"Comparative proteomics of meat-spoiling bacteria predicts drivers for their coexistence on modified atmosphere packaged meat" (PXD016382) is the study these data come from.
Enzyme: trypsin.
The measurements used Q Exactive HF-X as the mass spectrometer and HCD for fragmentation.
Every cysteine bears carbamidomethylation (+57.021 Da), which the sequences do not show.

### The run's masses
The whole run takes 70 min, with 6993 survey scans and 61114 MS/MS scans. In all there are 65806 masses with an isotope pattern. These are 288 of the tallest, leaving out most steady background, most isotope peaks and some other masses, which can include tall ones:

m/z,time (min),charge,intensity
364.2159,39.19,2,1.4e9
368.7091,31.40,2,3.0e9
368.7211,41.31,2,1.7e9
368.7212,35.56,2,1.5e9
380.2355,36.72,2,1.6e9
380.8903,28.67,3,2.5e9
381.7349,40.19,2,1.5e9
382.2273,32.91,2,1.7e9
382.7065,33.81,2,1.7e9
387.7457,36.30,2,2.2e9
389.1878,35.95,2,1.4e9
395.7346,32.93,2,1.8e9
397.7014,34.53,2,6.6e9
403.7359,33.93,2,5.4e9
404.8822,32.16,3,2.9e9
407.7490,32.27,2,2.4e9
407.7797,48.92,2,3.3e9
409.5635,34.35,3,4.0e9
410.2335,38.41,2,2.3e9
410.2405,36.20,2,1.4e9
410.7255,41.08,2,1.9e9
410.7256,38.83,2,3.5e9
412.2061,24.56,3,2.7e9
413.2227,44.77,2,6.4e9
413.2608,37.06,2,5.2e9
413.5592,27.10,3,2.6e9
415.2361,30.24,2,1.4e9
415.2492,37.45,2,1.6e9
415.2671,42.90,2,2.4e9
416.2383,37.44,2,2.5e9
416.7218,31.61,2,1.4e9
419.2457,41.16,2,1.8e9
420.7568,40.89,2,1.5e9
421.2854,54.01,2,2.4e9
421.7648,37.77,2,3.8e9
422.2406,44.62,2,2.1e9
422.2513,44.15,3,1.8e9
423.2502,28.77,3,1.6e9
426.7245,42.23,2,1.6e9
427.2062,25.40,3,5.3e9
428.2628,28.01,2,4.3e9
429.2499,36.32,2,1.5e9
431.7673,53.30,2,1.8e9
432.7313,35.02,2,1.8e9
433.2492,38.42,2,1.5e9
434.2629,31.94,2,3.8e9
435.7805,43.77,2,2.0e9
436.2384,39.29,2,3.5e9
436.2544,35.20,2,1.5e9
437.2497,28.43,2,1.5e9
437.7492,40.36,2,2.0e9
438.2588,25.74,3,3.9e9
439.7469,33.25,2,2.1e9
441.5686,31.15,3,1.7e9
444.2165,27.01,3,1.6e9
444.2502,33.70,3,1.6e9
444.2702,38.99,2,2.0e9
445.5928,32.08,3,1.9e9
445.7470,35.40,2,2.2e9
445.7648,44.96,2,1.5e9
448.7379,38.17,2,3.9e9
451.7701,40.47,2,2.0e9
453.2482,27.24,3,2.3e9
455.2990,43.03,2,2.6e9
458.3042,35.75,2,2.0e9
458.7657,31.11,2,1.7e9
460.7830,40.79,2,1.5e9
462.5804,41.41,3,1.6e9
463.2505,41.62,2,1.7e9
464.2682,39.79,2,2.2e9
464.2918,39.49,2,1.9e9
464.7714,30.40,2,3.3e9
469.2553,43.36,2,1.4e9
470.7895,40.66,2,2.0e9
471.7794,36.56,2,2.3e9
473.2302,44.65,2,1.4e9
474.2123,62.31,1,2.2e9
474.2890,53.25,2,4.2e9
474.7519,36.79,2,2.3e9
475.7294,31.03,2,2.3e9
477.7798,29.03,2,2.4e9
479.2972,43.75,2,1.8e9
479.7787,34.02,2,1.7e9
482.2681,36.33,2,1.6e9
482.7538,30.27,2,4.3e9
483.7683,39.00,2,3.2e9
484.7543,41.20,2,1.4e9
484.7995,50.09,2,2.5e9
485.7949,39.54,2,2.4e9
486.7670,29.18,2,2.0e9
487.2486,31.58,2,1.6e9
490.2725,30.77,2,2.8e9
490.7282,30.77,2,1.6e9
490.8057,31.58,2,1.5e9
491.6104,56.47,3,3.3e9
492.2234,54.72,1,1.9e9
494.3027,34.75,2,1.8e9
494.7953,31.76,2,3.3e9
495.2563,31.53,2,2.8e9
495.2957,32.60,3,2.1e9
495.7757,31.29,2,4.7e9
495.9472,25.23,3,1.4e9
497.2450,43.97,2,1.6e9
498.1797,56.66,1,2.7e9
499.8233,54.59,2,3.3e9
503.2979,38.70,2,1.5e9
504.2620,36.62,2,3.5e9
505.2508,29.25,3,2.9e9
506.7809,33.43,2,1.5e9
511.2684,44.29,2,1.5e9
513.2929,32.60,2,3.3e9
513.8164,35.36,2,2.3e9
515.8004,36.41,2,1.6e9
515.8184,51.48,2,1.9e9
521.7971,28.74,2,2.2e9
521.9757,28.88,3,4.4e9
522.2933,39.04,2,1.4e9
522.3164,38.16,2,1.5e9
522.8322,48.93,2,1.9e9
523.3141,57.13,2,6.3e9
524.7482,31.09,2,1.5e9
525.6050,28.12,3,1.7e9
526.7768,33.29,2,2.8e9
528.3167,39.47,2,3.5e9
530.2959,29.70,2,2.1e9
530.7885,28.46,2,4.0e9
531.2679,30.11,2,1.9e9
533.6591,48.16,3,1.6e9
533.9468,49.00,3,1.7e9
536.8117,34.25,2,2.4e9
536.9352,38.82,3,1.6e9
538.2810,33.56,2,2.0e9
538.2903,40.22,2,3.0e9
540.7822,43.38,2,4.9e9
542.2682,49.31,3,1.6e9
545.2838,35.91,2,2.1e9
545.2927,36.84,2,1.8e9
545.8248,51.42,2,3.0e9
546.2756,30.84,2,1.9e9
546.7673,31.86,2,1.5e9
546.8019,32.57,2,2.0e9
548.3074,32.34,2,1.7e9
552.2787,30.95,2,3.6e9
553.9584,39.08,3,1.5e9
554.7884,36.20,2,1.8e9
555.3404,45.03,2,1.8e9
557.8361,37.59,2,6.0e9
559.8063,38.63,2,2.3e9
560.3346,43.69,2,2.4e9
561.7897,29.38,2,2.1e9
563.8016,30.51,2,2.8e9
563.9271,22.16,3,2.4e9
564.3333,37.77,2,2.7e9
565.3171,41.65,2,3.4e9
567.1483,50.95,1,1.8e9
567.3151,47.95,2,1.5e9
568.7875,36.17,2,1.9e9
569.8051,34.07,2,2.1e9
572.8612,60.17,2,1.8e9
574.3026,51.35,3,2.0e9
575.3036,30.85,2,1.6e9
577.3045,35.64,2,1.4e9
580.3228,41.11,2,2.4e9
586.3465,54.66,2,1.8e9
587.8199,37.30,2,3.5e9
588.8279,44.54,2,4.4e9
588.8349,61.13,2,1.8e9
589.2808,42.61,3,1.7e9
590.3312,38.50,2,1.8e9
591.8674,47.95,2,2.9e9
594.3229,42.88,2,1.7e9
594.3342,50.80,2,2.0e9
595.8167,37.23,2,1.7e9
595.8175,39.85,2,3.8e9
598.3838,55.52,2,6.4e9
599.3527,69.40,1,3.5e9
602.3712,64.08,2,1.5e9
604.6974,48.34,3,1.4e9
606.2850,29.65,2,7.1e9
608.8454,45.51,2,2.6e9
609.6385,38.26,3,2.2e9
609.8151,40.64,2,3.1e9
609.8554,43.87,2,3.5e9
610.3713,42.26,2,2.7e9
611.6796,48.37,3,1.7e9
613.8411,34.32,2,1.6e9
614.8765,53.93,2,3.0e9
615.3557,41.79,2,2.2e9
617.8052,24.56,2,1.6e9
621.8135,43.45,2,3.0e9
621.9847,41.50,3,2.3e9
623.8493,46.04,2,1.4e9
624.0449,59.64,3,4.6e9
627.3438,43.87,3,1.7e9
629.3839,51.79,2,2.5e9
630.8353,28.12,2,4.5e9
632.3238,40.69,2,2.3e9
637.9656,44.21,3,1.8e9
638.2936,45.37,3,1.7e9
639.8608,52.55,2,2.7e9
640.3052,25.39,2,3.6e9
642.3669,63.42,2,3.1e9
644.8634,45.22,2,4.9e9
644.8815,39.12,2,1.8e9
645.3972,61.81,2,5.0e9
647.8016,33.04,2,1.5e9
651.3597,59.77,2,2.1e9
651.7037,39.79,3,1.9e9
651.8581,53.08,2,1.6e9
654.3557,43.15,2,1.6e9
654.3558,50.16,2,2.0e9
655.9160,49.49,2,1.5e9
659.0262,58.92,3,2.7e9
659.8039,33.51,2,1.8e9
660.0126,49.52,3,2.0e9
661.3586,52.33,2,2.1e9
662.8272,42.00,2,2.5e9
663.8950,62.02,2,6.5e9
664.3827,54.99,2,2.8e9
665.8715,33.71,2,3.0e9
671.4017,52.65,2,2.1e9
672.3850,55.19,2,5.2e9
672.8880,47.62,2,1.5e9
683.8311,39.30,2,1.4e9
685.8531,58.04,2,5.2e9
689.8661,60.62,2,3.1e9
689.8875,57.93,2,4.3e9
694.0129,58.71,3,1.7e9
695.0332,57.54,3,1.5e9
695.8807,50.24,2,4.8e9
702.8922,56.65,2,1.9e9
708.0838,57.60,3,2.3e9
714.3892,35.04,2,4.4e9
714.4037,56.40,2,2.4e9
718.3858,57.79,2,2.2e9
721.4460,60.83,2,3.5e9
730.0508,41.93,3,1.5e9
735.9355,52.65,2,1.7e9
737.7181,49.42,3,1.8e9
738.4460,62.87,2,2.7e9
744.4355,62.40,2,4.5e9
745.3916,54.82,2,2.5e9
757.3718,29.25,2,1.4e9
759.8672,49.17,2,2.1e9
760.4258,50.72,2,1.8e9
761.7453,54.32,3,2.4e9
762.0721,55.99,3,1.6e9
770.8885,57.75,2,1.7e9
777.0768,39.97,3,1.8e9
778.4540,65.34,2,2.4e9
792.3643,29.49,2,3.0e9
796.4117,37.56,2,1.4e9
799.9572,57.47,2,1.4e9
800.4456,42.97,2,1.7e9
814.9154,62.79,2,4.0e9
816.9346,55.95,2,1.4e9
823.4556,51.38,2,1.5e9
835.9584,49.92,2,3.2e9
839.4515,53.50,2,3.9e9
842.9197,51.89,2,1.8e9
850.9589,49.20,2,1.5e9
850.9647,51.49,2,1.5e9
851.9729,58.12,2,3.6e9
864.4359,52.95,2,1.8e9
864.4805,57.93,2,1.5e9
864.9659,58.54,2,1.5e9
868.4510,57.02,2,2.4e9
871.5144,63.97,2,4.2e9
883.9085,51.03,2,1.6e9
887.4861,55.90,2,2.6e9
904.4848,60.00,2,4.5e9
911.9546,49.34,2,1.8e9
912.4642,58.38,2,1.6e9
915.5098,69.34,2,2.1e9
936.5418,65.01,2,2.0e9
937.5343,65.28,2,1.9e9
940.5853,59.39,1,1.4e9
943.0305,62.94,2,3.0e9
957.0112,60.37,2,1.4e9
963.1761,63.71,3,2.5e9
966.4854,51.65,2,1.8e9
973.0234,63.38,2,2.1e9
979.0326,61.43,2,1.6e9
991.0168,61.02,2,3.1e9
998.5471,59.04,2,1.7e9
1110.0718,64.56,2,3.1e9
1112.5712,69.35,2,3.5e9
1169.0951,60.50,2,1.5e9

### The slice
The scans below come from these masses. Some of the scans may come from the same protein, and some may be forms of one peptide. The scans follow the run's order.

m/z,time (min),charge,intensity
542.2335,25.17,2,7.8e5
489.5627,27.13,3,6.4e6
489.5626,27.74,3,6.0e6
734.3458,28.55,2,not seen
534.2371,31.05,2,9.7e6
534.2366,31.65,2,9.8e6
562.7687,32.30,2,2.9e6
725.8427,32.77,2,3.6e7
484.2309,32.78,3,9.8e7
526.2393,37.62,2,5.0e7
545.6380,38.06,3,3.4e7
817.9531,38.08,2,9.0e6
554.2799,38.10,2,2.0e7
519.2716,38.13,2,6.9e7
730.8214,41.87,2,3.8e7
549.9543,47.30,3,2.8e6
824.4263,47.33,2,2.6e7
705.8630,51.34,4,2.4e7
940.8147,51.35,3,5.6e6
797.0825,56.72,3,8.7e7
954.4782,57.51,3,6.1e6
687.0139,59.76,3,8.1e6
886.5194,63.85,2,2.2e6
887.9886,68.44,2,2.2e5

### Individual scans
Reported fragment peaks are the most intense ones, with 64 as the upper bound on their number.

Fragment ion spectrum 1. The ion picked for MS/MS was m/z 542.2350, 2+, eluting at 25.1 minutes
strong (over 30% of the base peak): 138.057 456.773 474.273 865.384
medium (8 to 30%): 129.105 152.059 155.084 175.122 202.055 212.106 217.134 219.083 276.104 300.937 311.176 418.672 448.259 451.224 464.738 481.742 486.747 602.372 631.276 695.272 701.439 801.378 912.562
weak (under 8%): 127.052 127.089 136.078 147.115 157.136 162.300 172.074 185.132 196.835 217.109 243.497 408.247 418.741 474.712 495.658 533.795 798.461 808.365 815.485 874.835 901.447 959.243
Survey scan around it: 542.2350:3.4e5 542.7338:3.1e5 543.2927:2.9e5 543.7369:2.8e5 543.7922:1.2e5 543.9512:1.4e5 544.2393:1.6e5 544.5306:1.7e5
Proposed sequence: AM[Oxidation]GIDEEM[Oxidation]R (0.99)
Labelled peaks:
y7	865.384
y5	695.272
b2	219.083
b3-CH4SO	212.106
b2-CH4SO	155.084
y5-CH4SO	631.276
b3	276.104
y1	175.122
y6	808.365

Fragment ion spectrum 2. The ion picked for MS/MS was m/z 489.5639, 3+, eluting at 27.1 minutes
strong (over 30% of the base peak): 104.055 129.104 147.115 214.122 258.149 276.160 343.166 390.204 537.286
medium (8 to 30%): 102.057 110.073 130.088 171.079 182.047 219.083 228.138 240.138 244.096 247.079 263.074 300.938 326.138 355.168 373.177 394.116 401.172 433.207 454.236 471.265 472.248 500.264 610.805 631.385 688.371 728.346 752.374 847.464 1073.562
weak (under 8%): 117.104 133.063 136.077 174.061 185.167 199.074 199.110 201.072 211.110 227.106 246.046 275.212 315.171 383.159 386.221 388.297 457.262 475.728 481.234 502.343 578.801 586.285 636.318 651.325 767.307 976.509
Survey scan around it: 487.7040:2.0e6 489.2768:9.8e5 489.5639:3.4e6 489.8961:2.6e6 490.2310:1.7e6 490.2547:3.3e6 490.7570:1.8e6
Proposed sequence: MDM[Oxidation]PESEENLKK (0.85) or M[Oxidation]DMPESEENLKK (0.15)
Labelled peaks, assuming the first:
y9 2+	537.286
y1-H2O	129.104
y1	147.115
imm. M	104.055
y9	1073.562
y7	847.464
b2	247.079
imm. E	102.057
b3	394.116
y1-NH3	130.088
y5	631.385
y10 2+	610.805
a2	219.083
y10-CH4SO 2+	578.801
y8	976.509
y2	275.212
y4	502.343
y3	388.297

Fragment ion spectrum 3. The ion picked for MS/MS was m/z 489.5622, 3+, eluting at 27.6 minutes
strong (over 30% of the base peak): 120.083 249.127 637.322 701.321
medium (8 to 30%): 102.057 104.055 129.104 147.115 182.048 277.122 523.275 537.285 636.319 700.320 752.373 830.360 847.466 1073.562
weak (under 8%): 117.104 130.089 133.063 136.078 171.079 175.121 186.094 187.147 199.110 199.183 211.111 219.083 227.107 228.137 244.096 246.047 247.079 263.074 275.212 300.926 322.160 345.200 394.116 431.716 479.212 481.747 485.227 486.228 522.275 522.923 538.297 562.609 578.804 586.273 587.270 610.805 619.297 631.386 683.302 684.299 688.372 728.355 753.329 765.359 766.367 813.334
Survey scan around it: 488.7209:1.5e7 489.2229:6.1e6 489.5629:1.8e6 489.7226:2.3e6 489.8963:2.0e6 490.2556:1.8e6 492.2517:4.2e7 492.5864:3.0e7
Same precursor as scan 2. The peaks in common include scan 2's b3, y1, y2, y5, y7, y9, y9 2+ and y10 2+.
Proposed sequence: MDM[Oxidation]PESEENLKK (0.65) or M[Oxidation]DMPESEENLKK (0.30)
Labelled peaks, assuming the first:
y9 2+	537.285
y1-H2O	129.104
imm. M	104.055
imm. E	102.057
y1	147.115
y9	1073.562
y7	847.466
b3	394.116
b2	247.079
a2	219.083
y1-NH3	130.089
y5	631.386
y10-CH4SO 2+	578.804
y2	275.212
y10 2+	610.805

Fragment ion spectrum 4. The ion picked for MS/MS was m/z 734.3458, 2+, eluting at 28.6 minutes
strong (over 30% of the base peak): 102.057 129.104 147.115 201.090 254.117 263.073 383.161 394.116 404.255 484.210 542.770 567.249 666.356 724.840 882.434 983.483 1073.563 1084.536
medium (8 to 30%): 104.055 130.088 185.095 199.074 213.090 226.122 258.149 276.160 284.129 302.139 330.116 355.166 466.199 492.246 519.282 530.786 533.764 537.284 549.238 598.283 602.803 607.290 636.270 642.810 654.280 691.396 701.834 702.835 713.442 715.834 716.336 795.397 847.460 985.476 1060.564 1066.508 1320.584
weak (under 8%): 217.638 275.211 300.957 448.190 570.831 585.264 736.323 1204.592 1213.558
Proposed sequence: M[Oxidation]DMPESEENLKK as its M+1 isotope (0.50)
Labelled peaks:
y9	1073.563
b2	263.073
b3	394.116
imm. E	102.057
parent-H2O 2+	724.840
y1	147.115
y1-H2O	129.104
y9 2+	537.284
y1-NH3	130.088
y10 2+	602.803
b3-CH4SO	330.116
y7	847.460
parent-CH4SO 2+	701.834
imm. M	104.055
b2-CH4SO	199.074
y10	1204.592
y2	275.211

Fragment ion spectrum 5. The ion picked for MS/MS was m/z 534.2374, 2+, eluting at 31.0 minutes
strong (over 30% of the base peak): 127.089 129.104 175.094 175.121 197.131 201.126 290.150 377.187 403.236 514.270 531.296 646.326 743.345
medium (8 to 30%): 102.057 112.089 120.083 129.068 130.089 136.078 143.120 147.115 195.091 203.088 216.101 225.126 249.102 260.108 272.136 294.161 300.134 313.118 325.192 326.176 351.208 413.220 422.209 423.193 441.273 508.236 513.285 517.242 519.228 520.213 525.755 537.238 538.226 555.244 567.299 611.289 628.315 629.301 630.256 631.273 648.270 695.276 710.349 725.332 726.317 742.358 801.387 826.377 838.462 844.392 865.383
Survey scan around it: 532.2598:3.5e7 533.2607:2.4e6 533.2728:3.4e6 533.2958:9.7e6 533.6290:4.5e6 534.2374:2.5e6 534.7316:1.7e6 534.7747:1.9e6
Compared with scan 1, the neutral mass is about 16.00 Da lighter. The peaks in common include that scan's y1, y5 and y7. Shifted by that mass: that scan's b2 to 203.088, b3 to 260.108.
Proposed sequence: AMGIDEEM[Oxidation]R (0.90)
Labelled peaks:
y1	175.121
a2	175.094
y7-CH4SO	801.387
y7	865.383
y5	695.276
y5-CH4SO	631.273
imm. E	102.057
b2	203.088
imm. R-NH3	112.089
b3	260.108

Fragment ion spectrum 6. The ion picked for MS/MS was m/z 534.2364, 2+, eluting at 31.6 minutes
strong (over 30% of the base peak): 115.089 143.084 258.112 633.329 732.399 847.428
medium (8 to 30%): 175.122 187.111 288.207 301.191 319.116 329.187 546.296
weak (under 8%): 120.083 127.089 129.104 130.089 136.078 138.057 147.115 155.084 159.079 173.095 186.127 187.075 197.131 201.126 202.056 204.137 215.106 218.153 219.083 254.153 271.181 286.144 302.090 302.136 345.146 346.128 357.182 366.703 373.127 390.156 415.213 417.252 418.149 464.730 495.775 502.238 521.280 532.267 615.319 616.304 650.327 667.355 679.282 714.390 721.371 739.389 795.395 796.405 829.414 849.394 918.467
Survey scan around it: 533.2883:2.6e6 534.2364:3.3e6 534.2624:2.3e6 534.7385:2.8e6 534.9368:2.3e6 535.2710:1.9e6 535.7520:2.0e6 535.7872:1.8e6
Relative to scan 1, the neutral mass is about 16.00 Da lighter. The peaks in common include that scan's b2 and y1. Shifted by that mass: that scan's y5 to 679.282, y7 to 849.394.
Proposed sequence: AM[Oxidation]GIDEEMR (0.65) or AMGIDEEM[Oxidation]R (0.25)
Labelled peaks, assuming the first:
y1	175.122
y7	849.394
y5	679.282
b2	219.083

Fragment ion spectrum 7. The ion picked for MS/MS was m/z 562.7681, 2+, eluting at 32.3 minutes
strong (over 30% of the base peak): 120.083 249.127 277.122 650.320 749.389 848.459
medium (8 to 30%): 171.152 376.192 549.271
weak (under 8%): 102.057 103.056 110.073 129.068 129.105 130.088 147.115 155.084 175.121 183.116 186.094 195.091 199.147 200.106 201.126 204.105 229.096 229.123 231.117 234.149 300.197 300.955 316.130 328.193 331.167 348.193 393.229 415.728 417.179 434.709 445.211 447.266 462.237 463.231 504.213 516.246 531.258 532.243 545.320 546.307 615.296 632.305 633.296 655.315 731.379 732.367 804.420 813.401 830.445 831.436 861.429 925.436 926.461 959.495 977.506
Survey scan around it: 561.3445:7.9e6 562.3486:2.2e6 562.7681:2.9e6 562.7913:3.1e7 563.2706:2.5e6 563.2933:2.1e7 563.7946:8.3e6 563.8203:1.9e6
Proposed sequence: unidentified

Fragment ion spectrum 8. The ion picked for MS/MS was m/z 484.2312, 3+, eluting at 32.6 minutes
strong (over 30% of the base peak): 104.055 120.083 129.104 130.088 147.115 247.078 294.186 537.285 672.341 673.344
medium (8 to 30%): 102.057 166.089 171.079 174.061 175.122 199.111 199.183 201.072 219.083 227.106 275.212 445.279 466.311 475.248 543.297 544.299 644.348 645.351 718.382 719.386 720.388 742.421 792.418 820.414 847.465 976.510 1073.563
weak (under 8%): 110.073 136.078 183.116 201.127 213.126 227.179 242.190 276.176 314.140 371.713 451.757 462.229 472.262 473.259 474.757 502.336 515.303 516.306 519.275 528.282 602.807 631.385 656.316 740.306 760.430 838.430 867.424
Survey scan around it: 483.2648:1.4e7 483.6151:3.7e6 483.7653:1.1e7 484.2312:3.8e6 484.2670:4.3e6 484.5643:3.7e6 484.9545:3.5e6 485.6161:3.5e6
Relative to scan 2, the neutral mass is about 16.00 Da lighter. Shared peaks include that scan's b2, y1, y2, y5, y7, y8, y9 and y9 2+. Moved by the same mass, divided by the ion's charge: that scan's y10 2+ to 602.807.
Proposed sequence: MDMPESEENLKK (0.99)
Labelled peaks:
y1-H2O	129.104
y1	147.115
y9 2+	537.285
imm. M	104.055
y1-NH3	130.088
b2	247.078
a2	219.083
y7	847.465
y6-H2O	742.421
imm. E	102.057
y9	1073.563
y8	976.510
y2	275.212
y9-H2O 2+	528.282
y6-H2O 2+	371.713
y10 2+	602.807
y5	631.385
y6	760.430
internal PES	314.140

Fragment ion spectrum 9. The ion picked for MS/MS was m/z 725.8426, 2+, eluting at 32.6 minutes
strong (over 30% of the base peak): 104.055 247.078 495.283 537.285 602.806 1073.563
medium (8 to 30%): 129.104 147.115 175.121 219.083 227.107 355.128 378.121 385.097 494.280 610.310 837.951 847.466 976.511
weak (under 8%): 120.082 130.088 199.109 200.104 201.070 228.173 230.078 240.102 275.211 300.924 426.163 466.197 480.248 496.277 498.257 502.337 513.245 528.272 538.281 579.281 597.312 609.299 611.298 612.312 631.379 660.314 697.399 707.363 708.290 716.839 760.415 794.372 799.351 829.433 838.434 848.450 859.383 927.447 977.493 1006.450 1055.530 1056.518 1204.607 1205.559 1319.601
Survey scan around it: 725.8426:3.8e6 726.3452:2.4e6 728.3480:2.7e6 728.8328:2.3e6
Same neutral mass as scan 8, at another charge and at about the same time. Recurring here: scan 8's y1, y2, y5, y7, y8, y9, y9 2+ and y10 2+.
Proposed sequence: MDMPESEENLKK (0.99)
Labelled peaks:
b2	247.078
y9	1073.563
y9 2+	537.285
imm. M	104.055
y10 2+	602.806
y7	847.466
y1-H2O	129.104
a2	219.083
b3	378.121
y1	147.115
y8	976.511
internal PE	227.107
y10	1204.607
y2	275.211
y1-NH3	130.088
y4	502.337
y5	631.379
y11 2+	660.314
parent-H2O 2+	716.839
internal PE-CO	199.109
y8-NH3 2+	480.248

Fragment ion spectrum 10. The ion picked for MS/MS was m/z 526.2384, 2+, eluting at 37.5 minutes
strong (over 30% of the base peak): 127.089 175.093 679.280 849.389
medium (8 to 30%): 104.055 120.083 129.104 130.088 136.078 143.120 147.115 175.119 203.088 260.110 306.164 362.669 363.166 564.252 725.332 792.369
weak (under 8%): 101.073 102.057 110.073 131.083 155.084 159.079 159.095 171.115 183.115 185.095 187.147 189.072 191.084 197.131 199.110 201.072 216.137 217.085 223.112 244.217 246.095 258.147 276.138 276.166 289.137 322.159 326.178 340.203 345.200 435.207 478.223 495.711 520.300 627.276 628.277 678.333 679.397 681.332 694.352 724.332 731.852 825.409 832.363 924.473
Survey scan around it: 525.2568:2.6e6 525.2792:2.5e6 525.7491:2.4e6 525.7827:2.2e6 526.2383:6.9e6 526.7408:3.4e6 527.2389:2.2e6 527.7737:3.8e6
Relative to scan 5, the neutral mass is about 16.00 Da lighter. Shared peaks include that scan's b2, b3 and y1. Moved by the same mass: scan 5's y5 to 679.280, y7 to 849.389.
Proposed sequence: AMGIDEEMR (0.99)
Labelled peaks:
y7	849.389
a2	175.093
y5	679.280
b2	203.088
b3	260.110
y4	564.252
imm. M	104.055
internal GI-CO	143.120
y2	306.164
y6	792.369
y1	175.119
internal GI	171.115
y3	435.207
imm. E	102.057
internal MG	189.072
y2-NH3	289.137
y7-NH3	832.363

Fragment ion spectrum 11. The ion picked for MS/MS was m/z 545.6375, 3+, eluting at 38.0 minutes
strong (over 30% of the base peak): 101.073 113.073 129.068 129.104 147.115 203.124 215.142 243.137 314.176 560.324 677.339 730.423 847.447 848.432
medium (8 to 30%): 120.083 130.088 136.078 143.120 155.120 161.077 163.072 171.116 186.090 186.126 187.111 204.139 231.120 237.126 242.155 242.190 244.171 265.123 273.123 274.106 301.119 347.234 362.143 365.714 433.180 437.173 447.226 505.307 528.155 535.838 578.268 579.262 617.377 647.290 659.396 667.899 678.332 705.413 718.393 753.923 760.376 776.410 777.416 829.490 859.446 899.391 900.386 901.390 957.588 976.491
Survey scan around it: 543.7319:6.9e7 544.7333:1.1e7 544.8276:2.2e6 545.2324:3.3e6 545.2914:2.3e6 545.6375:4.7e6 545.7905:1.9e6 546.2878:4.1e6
Proposed sequence: GAGDTYIKVPQGTTVK (0.99)
Labelled peaks:
y7	730.423
y1-H2O	129.104
a2	101.073
b2	129.068
y1	147.115
y14 2+	753.923
y7 2+	365.714
y8	829.490
y9	957.588
imm. Y	136.078
y1-NH3	130.088
y3	347.234
b3	186.090
y12 2+	667.899
y5	505.307
y10 2+	535.838
internal GDT	274.106
a4	273.123
y11 2+	617.377
internal GDTY	437.173
b4	301.119

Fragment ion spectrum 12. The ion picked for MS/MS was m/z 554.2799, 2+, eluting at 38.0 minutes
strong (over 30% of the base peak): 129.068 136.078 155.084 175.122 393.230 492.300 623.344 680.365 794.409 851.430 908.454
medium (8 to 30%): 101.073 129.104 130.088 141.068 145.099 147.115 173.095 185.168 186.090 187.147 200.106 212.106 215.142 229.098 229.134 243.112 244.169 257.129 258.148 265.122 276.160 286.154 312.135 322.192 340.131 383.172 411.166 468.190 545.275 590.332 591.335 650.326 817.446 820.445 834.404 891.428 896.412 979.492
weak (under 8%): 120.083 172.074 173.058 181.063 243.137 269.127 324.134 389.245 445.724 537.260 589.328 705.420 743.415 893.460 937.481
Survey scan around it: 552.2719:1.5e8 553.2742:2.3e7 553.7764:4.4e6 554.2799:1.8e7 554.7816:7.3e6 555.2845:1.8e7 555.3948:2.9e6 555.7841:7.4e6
Proposed sequence: AGAGGNGMVAFR (0.99)
Labelled peaks:
y9	908.454
y6	680.365
y4	492.300
b2	129.068
y3	393.230
y8	851.430
y7	794.409
y1	175.122
y5	623.344
b3	200.106
a2	101.073
y2	322.192
y9-NH3	891.428
internal GAG	186.090
b6-NH3	411.166
y10	979.492
parent-H2O 2+	545.275
b7-NH3	468.190
internal GAGG	243.112
y8-NH3	834.404
internal GGN	229.098
b4	257.129
a4	229.134
imm. F	120.083
internal GN	172.074

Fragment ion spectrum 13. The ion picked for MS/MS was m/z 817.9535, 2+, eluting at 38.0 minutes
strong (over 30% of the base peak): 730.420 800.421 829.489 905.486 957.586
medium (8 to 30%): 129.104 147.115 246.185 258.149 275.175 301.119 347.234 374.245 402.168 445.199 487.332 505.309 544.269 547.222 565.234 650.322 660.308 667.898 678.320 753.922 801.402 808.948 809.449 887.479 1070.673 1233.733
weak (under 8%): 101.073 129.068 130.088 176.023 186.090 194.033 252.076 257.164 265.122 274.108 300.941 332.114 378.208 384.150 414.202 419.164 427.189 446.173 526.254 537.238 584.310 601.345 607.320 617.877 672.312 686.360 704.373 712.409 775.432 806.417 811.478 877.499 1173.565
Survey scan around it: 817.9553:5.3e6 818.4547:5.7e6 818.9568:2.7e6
The same neutral mass as scan 11, in a different charge state and at about the same time. Recurring here: that scan's y1, y3, y5, y7, y8, y9, y12 2+ and y14 2+.
Proposed sequence: GAGDTYIKVPQGTTVK (0.99)
Labelled peaks:
y7	730.420
y9	957.586
b9	905.486
y8	829.489
y10	1070.673
b6	565.234
b7	678.320
y1-H2O	129.104
y1	147.115
y12 2+	667.898
parent-H2O 2+ iso1	809.449
parent-H2O 2+	808.948
b4	301.119
b6-H2O	547.222
b5	402.168
b7-H2O	660.308
y2	246.185
a7	650.322
y3	347.234
y11	1233.733
y5	505.309
y14 2+	753.922
b9-H2O	887.479
internal TY	265.122
a6	537.238
y1-NH3	130.088
y7-H2O	712.409
internal PQGTTV	584.310
b2	129.068
b8	806.417
b14-H2O 2+	686.360
internal TYI	378.208
y8-H2O	811.478
b3	186.090
a2	101.073
internal GDT	274.108

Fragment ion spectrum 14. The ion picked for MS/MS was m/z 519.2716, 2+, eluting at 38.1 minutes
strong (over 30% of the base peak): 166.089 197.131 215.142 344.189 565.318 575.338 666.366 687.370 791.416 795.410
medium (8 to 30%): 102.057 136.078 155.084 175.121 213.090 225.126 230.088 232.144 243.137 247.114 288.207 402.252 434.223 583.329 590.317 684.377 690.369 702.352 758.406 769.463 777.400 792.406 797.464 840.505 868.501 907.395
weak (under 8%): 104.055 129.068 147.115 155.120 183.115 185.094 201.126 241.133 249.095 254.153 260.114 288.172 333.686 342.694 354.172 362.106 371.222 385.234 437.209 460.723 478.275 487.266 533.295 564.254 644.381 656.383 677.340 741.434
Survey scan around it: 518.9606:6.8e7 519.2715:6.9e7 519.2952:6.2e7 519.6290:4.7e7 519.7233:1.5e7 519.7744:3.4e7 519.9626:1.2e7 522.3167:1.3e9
Proposed sequence: ELETYNLR (0.90)
Labelled peaks:
y5	666.366
a2	215.142
a3	344.189
y6	795.410
y4	565.318
y1	175.121
y3	402.252
a1	102.057
b2-H2O	225.126
imm. Y	136.078
y6-H2O	777.400
b2	243.137
y2	288.207
y5 2+	333.686
b3-H2O	354.172
Likely co-fragmented peptide: TRPVETLAPGVMQR, charge 3, m/z 518.96; its peaks: y3 434.223, y4 533.295, b5 583.329, y5 590.317, b6 684.377, y6 687.370, y7 758.406, b7 797.464, b8 868.501

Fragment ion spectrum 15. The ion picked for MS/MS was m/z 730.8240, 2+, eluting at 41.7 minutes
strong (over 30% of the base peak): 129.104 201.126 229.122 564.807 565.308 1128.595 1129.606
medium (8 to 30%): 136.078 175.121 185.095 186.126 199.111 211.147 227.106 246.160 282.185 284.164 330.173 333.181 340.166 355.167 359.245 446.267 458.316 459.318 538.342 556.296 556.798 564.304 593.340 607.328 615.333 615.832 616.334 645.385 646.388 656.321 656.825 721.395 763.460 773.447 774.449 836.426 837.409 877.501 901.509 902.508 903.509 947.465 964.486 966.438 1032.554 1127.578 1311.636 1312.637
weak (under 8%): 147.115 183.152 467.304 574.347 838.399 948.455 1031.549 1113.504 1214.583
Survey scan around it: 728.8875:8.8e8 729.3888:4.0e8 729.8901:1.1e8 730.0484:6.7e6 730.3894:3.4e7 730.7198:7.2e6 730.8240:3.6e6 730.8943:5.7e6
Proposed sequence: MTNFETDESVMR as its M+1 isotope (0.35)
Labelled peaks:
y1	175.121
y8	966.438
y9	1113.504

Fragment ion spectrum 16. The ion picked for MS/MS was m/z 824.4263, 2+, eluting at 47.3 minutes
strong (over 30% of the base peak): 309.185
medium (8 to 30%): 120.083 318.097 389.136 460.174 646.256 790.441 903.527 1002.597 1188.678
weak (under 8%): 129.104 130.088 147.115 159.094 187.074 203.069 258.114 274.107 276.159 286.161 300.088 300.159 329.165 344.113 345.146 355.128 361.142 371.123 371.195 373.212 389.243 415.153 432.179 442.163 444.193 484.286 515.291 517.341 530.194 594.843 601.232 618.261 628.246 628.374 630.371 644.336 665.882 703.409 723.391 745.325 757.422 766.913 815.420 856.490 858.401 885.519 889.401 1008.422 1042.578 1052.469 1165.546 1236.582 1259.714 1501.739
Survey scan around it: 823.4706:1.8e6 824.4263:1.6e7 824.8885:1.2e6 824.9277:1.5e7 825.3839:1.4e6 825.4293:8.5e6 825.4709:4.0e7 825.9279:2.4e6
Proposed sequence: DSDAAWVLSGEKLEK (0.99)
Labelled peaks:
y8	903.527
y9	1002.597
b5	460.174
y10	1188.678
y7	790.441
b4	389.136
b3	318.097
b6	646.256
y6	703.409
y11	1259.714
b7	745.325
y1	147.115
b5-H2O	442.163
y10 2+	594.843
b3-H2O	300.088
y4	517.341
imm. W	159.094
y1-H2O	129.104
b6-H2O	628.246
internal SDA	274.107
b2	203.069
y2	276.159
y3	389.243
y12 2+	665.882
b4-H2O	371.123
internal SDAA	345.146
y1-NH3	130.088
a6	618.261
a5	432.179
internal DAA	258.114
internal DAAW	444.193
b14	1501.739
y5-H2O	628.374
parent-H2O 2+	815.420
a4	361.142
internal AAW	329.165
y13 2+	723.391
internal WV	286.161
y14 2+	766.913
y8-H2O	885.519
Likely co-fragmented peptide: GEIIAIYDADNTPEK, charge 2, m/z 824.92; its peaks: b2 187.074, b3 300.159, y3 373.212, b5 484.286, y8 889.401, y9 1052.469, y10 1165.546

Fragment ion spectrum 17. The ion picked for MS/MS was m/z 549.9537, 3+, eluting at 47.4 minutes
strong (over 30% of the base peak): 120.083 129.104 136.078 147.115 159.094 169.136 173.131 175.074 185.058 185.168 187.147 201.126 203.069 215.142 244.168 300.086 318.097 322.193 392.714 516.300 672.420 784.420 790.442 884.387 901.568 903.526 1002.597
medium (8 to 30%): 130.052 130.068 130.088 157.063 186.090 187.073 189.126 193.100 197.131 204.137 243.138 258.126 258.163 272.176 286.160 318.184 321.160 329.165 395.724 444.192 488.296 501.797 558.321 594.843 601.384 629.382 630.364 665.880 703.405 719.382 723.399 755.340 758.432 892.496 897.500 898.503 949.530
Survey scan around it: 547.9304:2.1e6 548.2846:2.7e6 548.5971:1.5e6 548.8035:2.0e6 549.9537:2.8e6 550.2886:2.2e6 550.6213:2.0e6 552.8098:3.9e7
The same neutral mass as scan 16, at another charge and at about the same time. Recurring here: scan 16's y1, y6, y7, y8, y9, y10 2+, y12 2+ and y13 2+.
Proposed sequence: DSDAAWVLSGEKLEK (0.99)
Labelled peaks:
y8	903.526
a2	175.074
y7	790.442
imm. W	159.094
y9	1002.597
y1-H2O	129.104
b2	203.069
b3-H2O	300.086
y1	147.115
b2-H2O	185.058
b3	318.097
y11 2+	630.364
y10 2+	594.843
y6	703.405
y13 2+	723.399
y1-NH3	130.088
y9 2+	501.797
internal DAAW	444.192
y12 2+	665.880
y2-NH3 2+	130.068
internal AAW	329.165
y7 2+	395.724

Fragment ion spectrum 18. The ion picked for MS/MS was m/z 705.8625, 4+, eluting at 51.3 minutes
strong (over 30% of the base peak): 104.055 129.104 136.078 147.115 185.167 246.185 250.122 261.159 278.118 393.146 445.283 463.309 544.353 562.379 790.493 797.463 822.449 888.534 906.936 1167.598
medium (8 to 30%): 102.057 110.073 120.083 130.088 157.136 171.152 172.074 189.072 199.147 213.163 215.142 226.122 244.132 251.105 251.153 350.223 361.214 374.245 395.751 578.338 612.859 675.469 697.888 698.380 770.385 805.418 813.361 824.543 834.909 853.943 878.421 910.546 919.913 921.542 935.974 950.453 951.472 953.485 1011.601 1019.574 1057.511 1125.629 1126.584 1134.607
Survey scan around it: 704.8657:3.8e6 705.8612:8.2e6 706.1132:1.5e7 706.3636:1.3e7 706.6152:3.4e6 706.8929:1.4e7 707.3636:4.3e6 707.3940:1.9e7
Proposed sequence: VILHVIDMSGSEGRDPYEDYVAINK (0.99)
Labelled peaks:
imm. Y	136.078
y4	445.283
b7	790.493
y2	261.159
imm. M	104.055
y5	544.353
b5	562.379
y1-H2O	129.104
y16 2+	906.936
y7	822.449
a2	185.167
y1	147.115
b4	463.309
y13 2+	770.385
y3	374.245
b11-H2O	1134.607
y17 2+	950.453
b8	921.542
b19 2+	1057.511
imm. E	102.057
y15 2+	878.421
b2	213.163
b15 2+	805.418
y14 2+	834.909
b6	675.469
internal LHV	350.223
y2-NH3	244.132
imm. H	110.073
internal LH	251.153
y1-NH3	130.088
b7 2+	395.751
b16 2+	853.943

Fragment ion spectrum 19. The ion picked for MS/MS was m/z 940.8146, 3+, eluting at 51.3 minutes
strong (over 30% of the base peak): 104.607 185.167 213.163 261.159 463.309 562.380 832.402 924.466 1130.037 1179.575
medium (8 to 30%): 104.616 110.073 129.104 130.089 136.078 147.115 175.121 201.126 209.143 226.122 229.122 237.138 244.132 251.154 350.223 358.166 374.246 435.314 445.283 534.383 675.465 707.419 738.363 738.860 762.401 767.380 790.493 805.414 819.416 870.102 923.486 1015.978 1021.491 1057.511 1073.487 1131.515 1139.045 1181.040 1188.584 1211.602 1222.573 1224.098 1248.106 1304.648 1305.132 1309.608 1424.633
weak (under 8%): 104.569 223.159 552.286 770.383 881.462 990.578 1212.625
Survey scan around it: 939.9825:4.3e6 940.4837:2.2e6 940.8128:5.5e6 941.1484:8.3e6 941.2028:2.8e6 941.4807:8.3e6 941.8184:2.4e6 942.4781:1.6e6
The same neutral mass as scan 18, at another charge and at about the same time. Recurring here: scan 18's b7, b15 2+, b19 2+, y1, y2, y3, y4 and y13 2+.
Proposed sequence: VILHVIDMSGSEGRDPYEDYVAINK (0.99)
Labelled peaks:
y2	261.159
b4	463.309
y20 2+	1130.037
b5	562.380
b21-H2O 2+	1179.575
b2	213.163
y22 3+	832.402
a2	185.167
imm. H	110.073
y1-H2O	129.104
y4	445.283
internal LH	251.154
y19 2+	1073.487
imm. Y	136.078
b22 2+	1224.098
y1	147.115
a4	435.314
b19 2+	1057.511
y3	374.246
internal ID	229.122
internal LHV	350.223
y18 2+	1015.978
internal ID-CO	201.126
b20 2+	1139.045
y22 2+	1248.106
internal HV	237.138
y10	1211.602
b6	675.465
y6	707.419
y2-NH3	244.132
b7	790.493
a5	534.383
b15 2+	805.414
y23 2+	1304.648
internal HV-CO	209.143
y11-NH3	1309.608
y1-NH3	130.089
b21 2+	1188.584
y13 2+	770.383
internal LH-CO	223.159

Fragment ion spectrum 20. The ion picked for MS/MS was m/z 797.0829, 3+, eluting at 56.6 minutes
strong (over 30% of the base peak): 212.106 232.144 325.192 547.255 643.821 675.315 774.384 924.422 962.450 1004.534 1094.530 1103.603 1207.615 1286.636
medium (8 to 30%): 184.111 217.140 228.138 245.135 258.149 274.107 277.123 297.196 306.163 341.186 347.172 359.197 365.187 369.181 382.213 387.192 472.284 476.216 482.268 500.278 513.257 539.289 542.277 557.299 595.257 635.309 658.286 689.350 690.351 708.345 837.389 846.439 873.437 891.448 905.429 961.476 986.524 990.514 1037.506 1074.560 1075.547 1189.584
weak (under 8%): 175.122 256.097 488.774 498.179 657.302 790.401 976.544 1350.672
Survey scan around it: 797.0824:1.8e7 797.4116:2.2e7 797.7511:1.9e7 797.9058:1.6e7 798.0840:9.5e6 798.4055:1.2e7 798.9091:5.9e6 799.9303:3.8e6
Proposed sequence: IGAYHFTTLVPNLGMVQAEDGR (0.99)
Labelled peaks:
internal PN	212.106
y9	962.450
b10	1103.603
y7	774.384
y6	675.315
y12 2+	643.821
y2	232.144
y5	547.255
y12	1286.636
b9	1004.534
internal PNL	325.192
b9-H2O	986.524
b8	891.448
y8	905.429
internal PNLG	382.213
b8-H2O	873.437
y4	476.216
b6	689.350
y3	347.172
y11	1189.584
y6-NH3	658.286
internal PN-CO	184.111
b5	542.277
internal PNLGM	513.257
y12-NH3 2+	635.309
internal NL	228.138
b7	790.401
y6-H2O	657.302
y1	175.122
a9	976.544
Likely co-fragmented peptide: IMFEIDGVSEEVAR, charge 2, m/z 797.90; its peaks: b2 245.135, y6 690.351, y8 846.439, y9 961.476, y10 1074.560, y12 1350.672

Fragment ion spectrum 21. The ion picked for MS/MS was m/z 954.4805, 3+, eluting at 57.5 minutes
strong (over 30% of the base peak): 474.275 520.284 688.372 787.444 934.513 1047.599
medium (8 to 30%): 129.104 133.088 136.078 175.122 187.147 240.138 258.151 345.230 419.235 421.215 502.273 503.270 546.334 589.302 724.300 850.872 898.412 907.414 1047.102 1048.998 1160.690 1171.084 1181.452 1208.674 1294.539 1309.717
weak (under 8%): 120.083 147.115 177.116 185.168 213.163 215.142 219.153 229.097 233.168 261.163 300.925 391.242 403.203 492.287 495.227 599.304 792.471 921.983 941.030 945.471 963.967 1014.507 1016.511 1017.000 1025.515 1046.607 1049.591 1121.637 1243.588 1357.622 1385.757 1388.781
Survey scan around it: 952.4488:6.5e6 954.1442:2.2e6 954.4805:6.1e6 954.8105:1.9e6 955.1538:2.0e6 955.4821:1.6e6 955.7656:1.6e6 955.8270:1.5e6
Proposed sequence: EKYVPDGGPAGGDGGN[Deamidated]GGNIIFVVDEGLR as its M+1 isotope (0.90)
Labelled peaks:
y8	934.513
y9	1047.599
y7	787.444
b4	520.284
y6	688.372
y4	474.275
b4-H2O	502.273
y5	589.302
b2	258.151
b19 2+	850.872
b20 2+	907.414
b2-H2O	240.138
y25 2+	1171.084
y3	345.230
b3	421.215
y10	1160.690
y1	175.122
b20-H2O 2+	898.412
imm. Y	136.078
imm. F	120.083
internal PDGGPA	495.227
internal KYV	391.242
internal IF-CO	233.168
b10	1014.507
internal GGN	229.097
y13	1388.781
b15	1357.622
internal IF	261.163
b13	1243.588
a4	492.287
b21 2+	963.967
b3-H2O	403.203

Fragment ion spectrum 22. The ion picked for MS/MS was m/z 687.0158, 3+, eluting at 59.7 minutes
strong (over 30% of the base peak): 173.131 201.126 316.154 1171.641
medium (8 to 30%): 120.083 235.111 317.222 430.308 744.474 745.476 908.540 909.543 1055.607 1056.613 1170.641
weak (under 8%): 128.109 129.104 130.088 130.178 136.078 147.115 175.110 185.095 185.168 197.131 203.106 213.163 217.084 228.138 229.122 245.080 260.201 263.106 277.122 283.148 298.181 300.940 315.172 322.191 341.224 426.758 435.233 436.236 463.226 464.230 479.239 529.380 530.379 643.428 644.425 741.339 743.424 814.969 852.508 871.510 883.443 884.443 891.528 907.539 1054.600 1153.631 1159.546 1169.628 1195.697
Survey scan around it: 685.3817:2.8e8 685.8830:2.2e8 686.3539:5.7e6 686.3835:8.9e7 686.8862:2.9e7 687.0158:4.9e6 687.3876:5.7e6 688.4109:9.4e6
Proposed sequence: DEFEDDIPVFPISAISHK (0.60)
Labelled peaks:
imm. F	120.083
y1	147.115
y1-NH3	130.088
y8	852.508
b2	245.080
y11	1195.697
y1-H2O	129.104
a2	217.084
y8 2+	426.758

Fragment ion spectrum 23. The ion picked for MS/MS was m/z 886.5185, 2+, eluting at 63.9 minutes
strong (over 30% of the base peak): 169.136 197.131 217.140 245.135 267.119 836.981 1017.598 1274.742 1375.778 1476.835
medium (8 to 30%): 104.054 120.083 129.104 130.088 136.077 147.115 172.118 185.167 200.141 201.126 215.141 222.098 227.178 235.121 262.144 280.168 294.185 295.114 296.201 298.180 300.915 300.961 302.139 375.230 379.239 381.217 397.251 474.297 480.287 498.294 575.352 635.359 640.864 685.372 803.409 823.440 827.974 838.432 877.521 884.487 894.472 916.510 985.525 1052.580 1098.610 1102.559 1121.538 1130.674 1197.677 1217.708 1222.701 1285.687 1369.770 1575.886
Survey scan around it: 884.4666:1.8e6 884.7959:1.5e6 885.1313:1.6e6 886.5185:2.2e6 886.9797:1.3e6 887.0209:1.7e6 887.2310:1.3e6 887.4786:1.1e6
Proposed sequence: VPVTTGSLTELVTVLDK (0.75)
Labelled peaks:
b2	197.131
y14	1476.835
a2	169.136
y16 2+	836.981
y12	1274.742
y13	1375.778
y9	1017.598
y3	375.230
internal PVT	298.180
b3	296.201
y1	147.115
y5	575.352
y16-H2O 2+	827.974
y1-H2O	129.104
y2	262.144
b4	397.251
internal PVT-H2O	280.168
parent-H2O 2+	877.521
y15	1575.886
y10	1130.674
b10	985.525
y11	1217.708
internal LT	215.141
internal VT	201.126
y4	474.297
b5-H2O	480.287
b11	1098.610
b5	498.294
y1-NH3	130.088
b4-H2O	379.239
b12	1197.677

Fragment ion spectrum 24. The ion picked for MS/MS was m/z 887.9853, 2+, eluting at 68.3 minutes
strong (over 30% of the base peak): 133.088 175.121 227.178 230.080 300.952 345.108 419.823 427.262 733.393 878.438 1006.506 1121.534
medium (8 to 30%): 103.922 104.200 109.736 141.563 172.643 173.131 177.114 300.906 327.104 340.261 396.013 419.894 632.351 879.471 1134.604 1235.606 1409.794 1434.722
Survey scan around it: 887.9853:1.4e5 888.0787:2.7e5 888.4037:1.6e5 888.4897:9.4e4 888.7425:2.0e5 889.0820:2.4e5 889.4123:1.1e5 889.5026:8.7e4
Proposed sequence: not identified

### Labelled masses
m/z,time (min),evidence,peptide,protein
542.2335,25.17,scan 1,AM[Oxidation]GIDEEM[Oxidation]R,obgE
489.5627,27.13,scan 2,MDM[Oxidation]PESEENLKK (site uncertain),obgE
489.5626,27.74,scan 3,MDM[Oxidation]PESEENLKK (site uncertain),obgE
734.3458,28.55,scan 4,M[Oxidation]DMPESEENLKK as its M+1 isotope (uncertain),"obgE, if the peptide is right"
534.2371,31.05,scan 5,AMGIDEEM[Oxidation]R,obgE
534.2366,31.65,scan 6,AM[Oxidation]GIDEEMR (site uncertain),obgE
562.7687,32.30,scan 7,unknown,-
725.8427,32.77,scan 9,MDMPESEENLKK,obgE
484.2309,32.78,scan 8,MDMPESEENLKK,obgE
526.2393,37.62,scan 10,AMGIDEEMR,obgE
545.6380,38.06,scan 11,GAGDTYIKVPQGTTVK,obgE
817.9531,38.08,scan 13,GAGDTYIKVPQGTTVK,obgE
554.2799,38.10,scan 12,AGAGGNGMVAFR,obgE
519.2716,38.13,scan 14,ELETYNLR,obgE
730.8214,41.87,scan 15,MTNFETDESVMR as its M+1 isotope (only a guess),"obgE, if the peptide is right"
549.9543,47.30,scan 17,DSDAAWVLSGEKLEK,obgE
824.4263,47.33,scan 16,DSDAAWVLSGEKLEK,obgE
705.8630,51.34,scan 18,VILHVIDMSGSEGRDPYEDYVAINK,obgE
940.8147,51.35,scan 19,VILHVIDMSGSEGRDPYEDYVAINK,obgE
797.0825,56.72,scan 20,IGAYHFTTLVPNLGMVQAEDGR,obgE
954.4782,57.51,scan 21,EKYVPDGGPAGGDGGN[Deamidated]GGNIIFVVDEGLR as its M+1 isotope,obgE
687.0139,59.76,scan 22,DEFEDDIPVFPISAISHK (uncertain),"obgE, if the peptide is right"
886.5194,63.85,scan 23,VPVTTGSLTELVTVLDK (uncertain),-
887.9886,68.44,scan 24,unknown,-

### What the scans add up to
- Scans 1, 2, 3, 5, 6, 8, 9, 10, 11, 12, 13, 14, 16, 17, 18, 19, 20 and 21: 9 peptides of GTPase Obg (obgE, A0A2R7ZZN9). These scans cover residues 14-25, 27-55, 83-98, 187-208, 241-273, 286-297, 372-386 and 408-416 of its 437 residues. Scans 4, 15 and 22 may belong here too.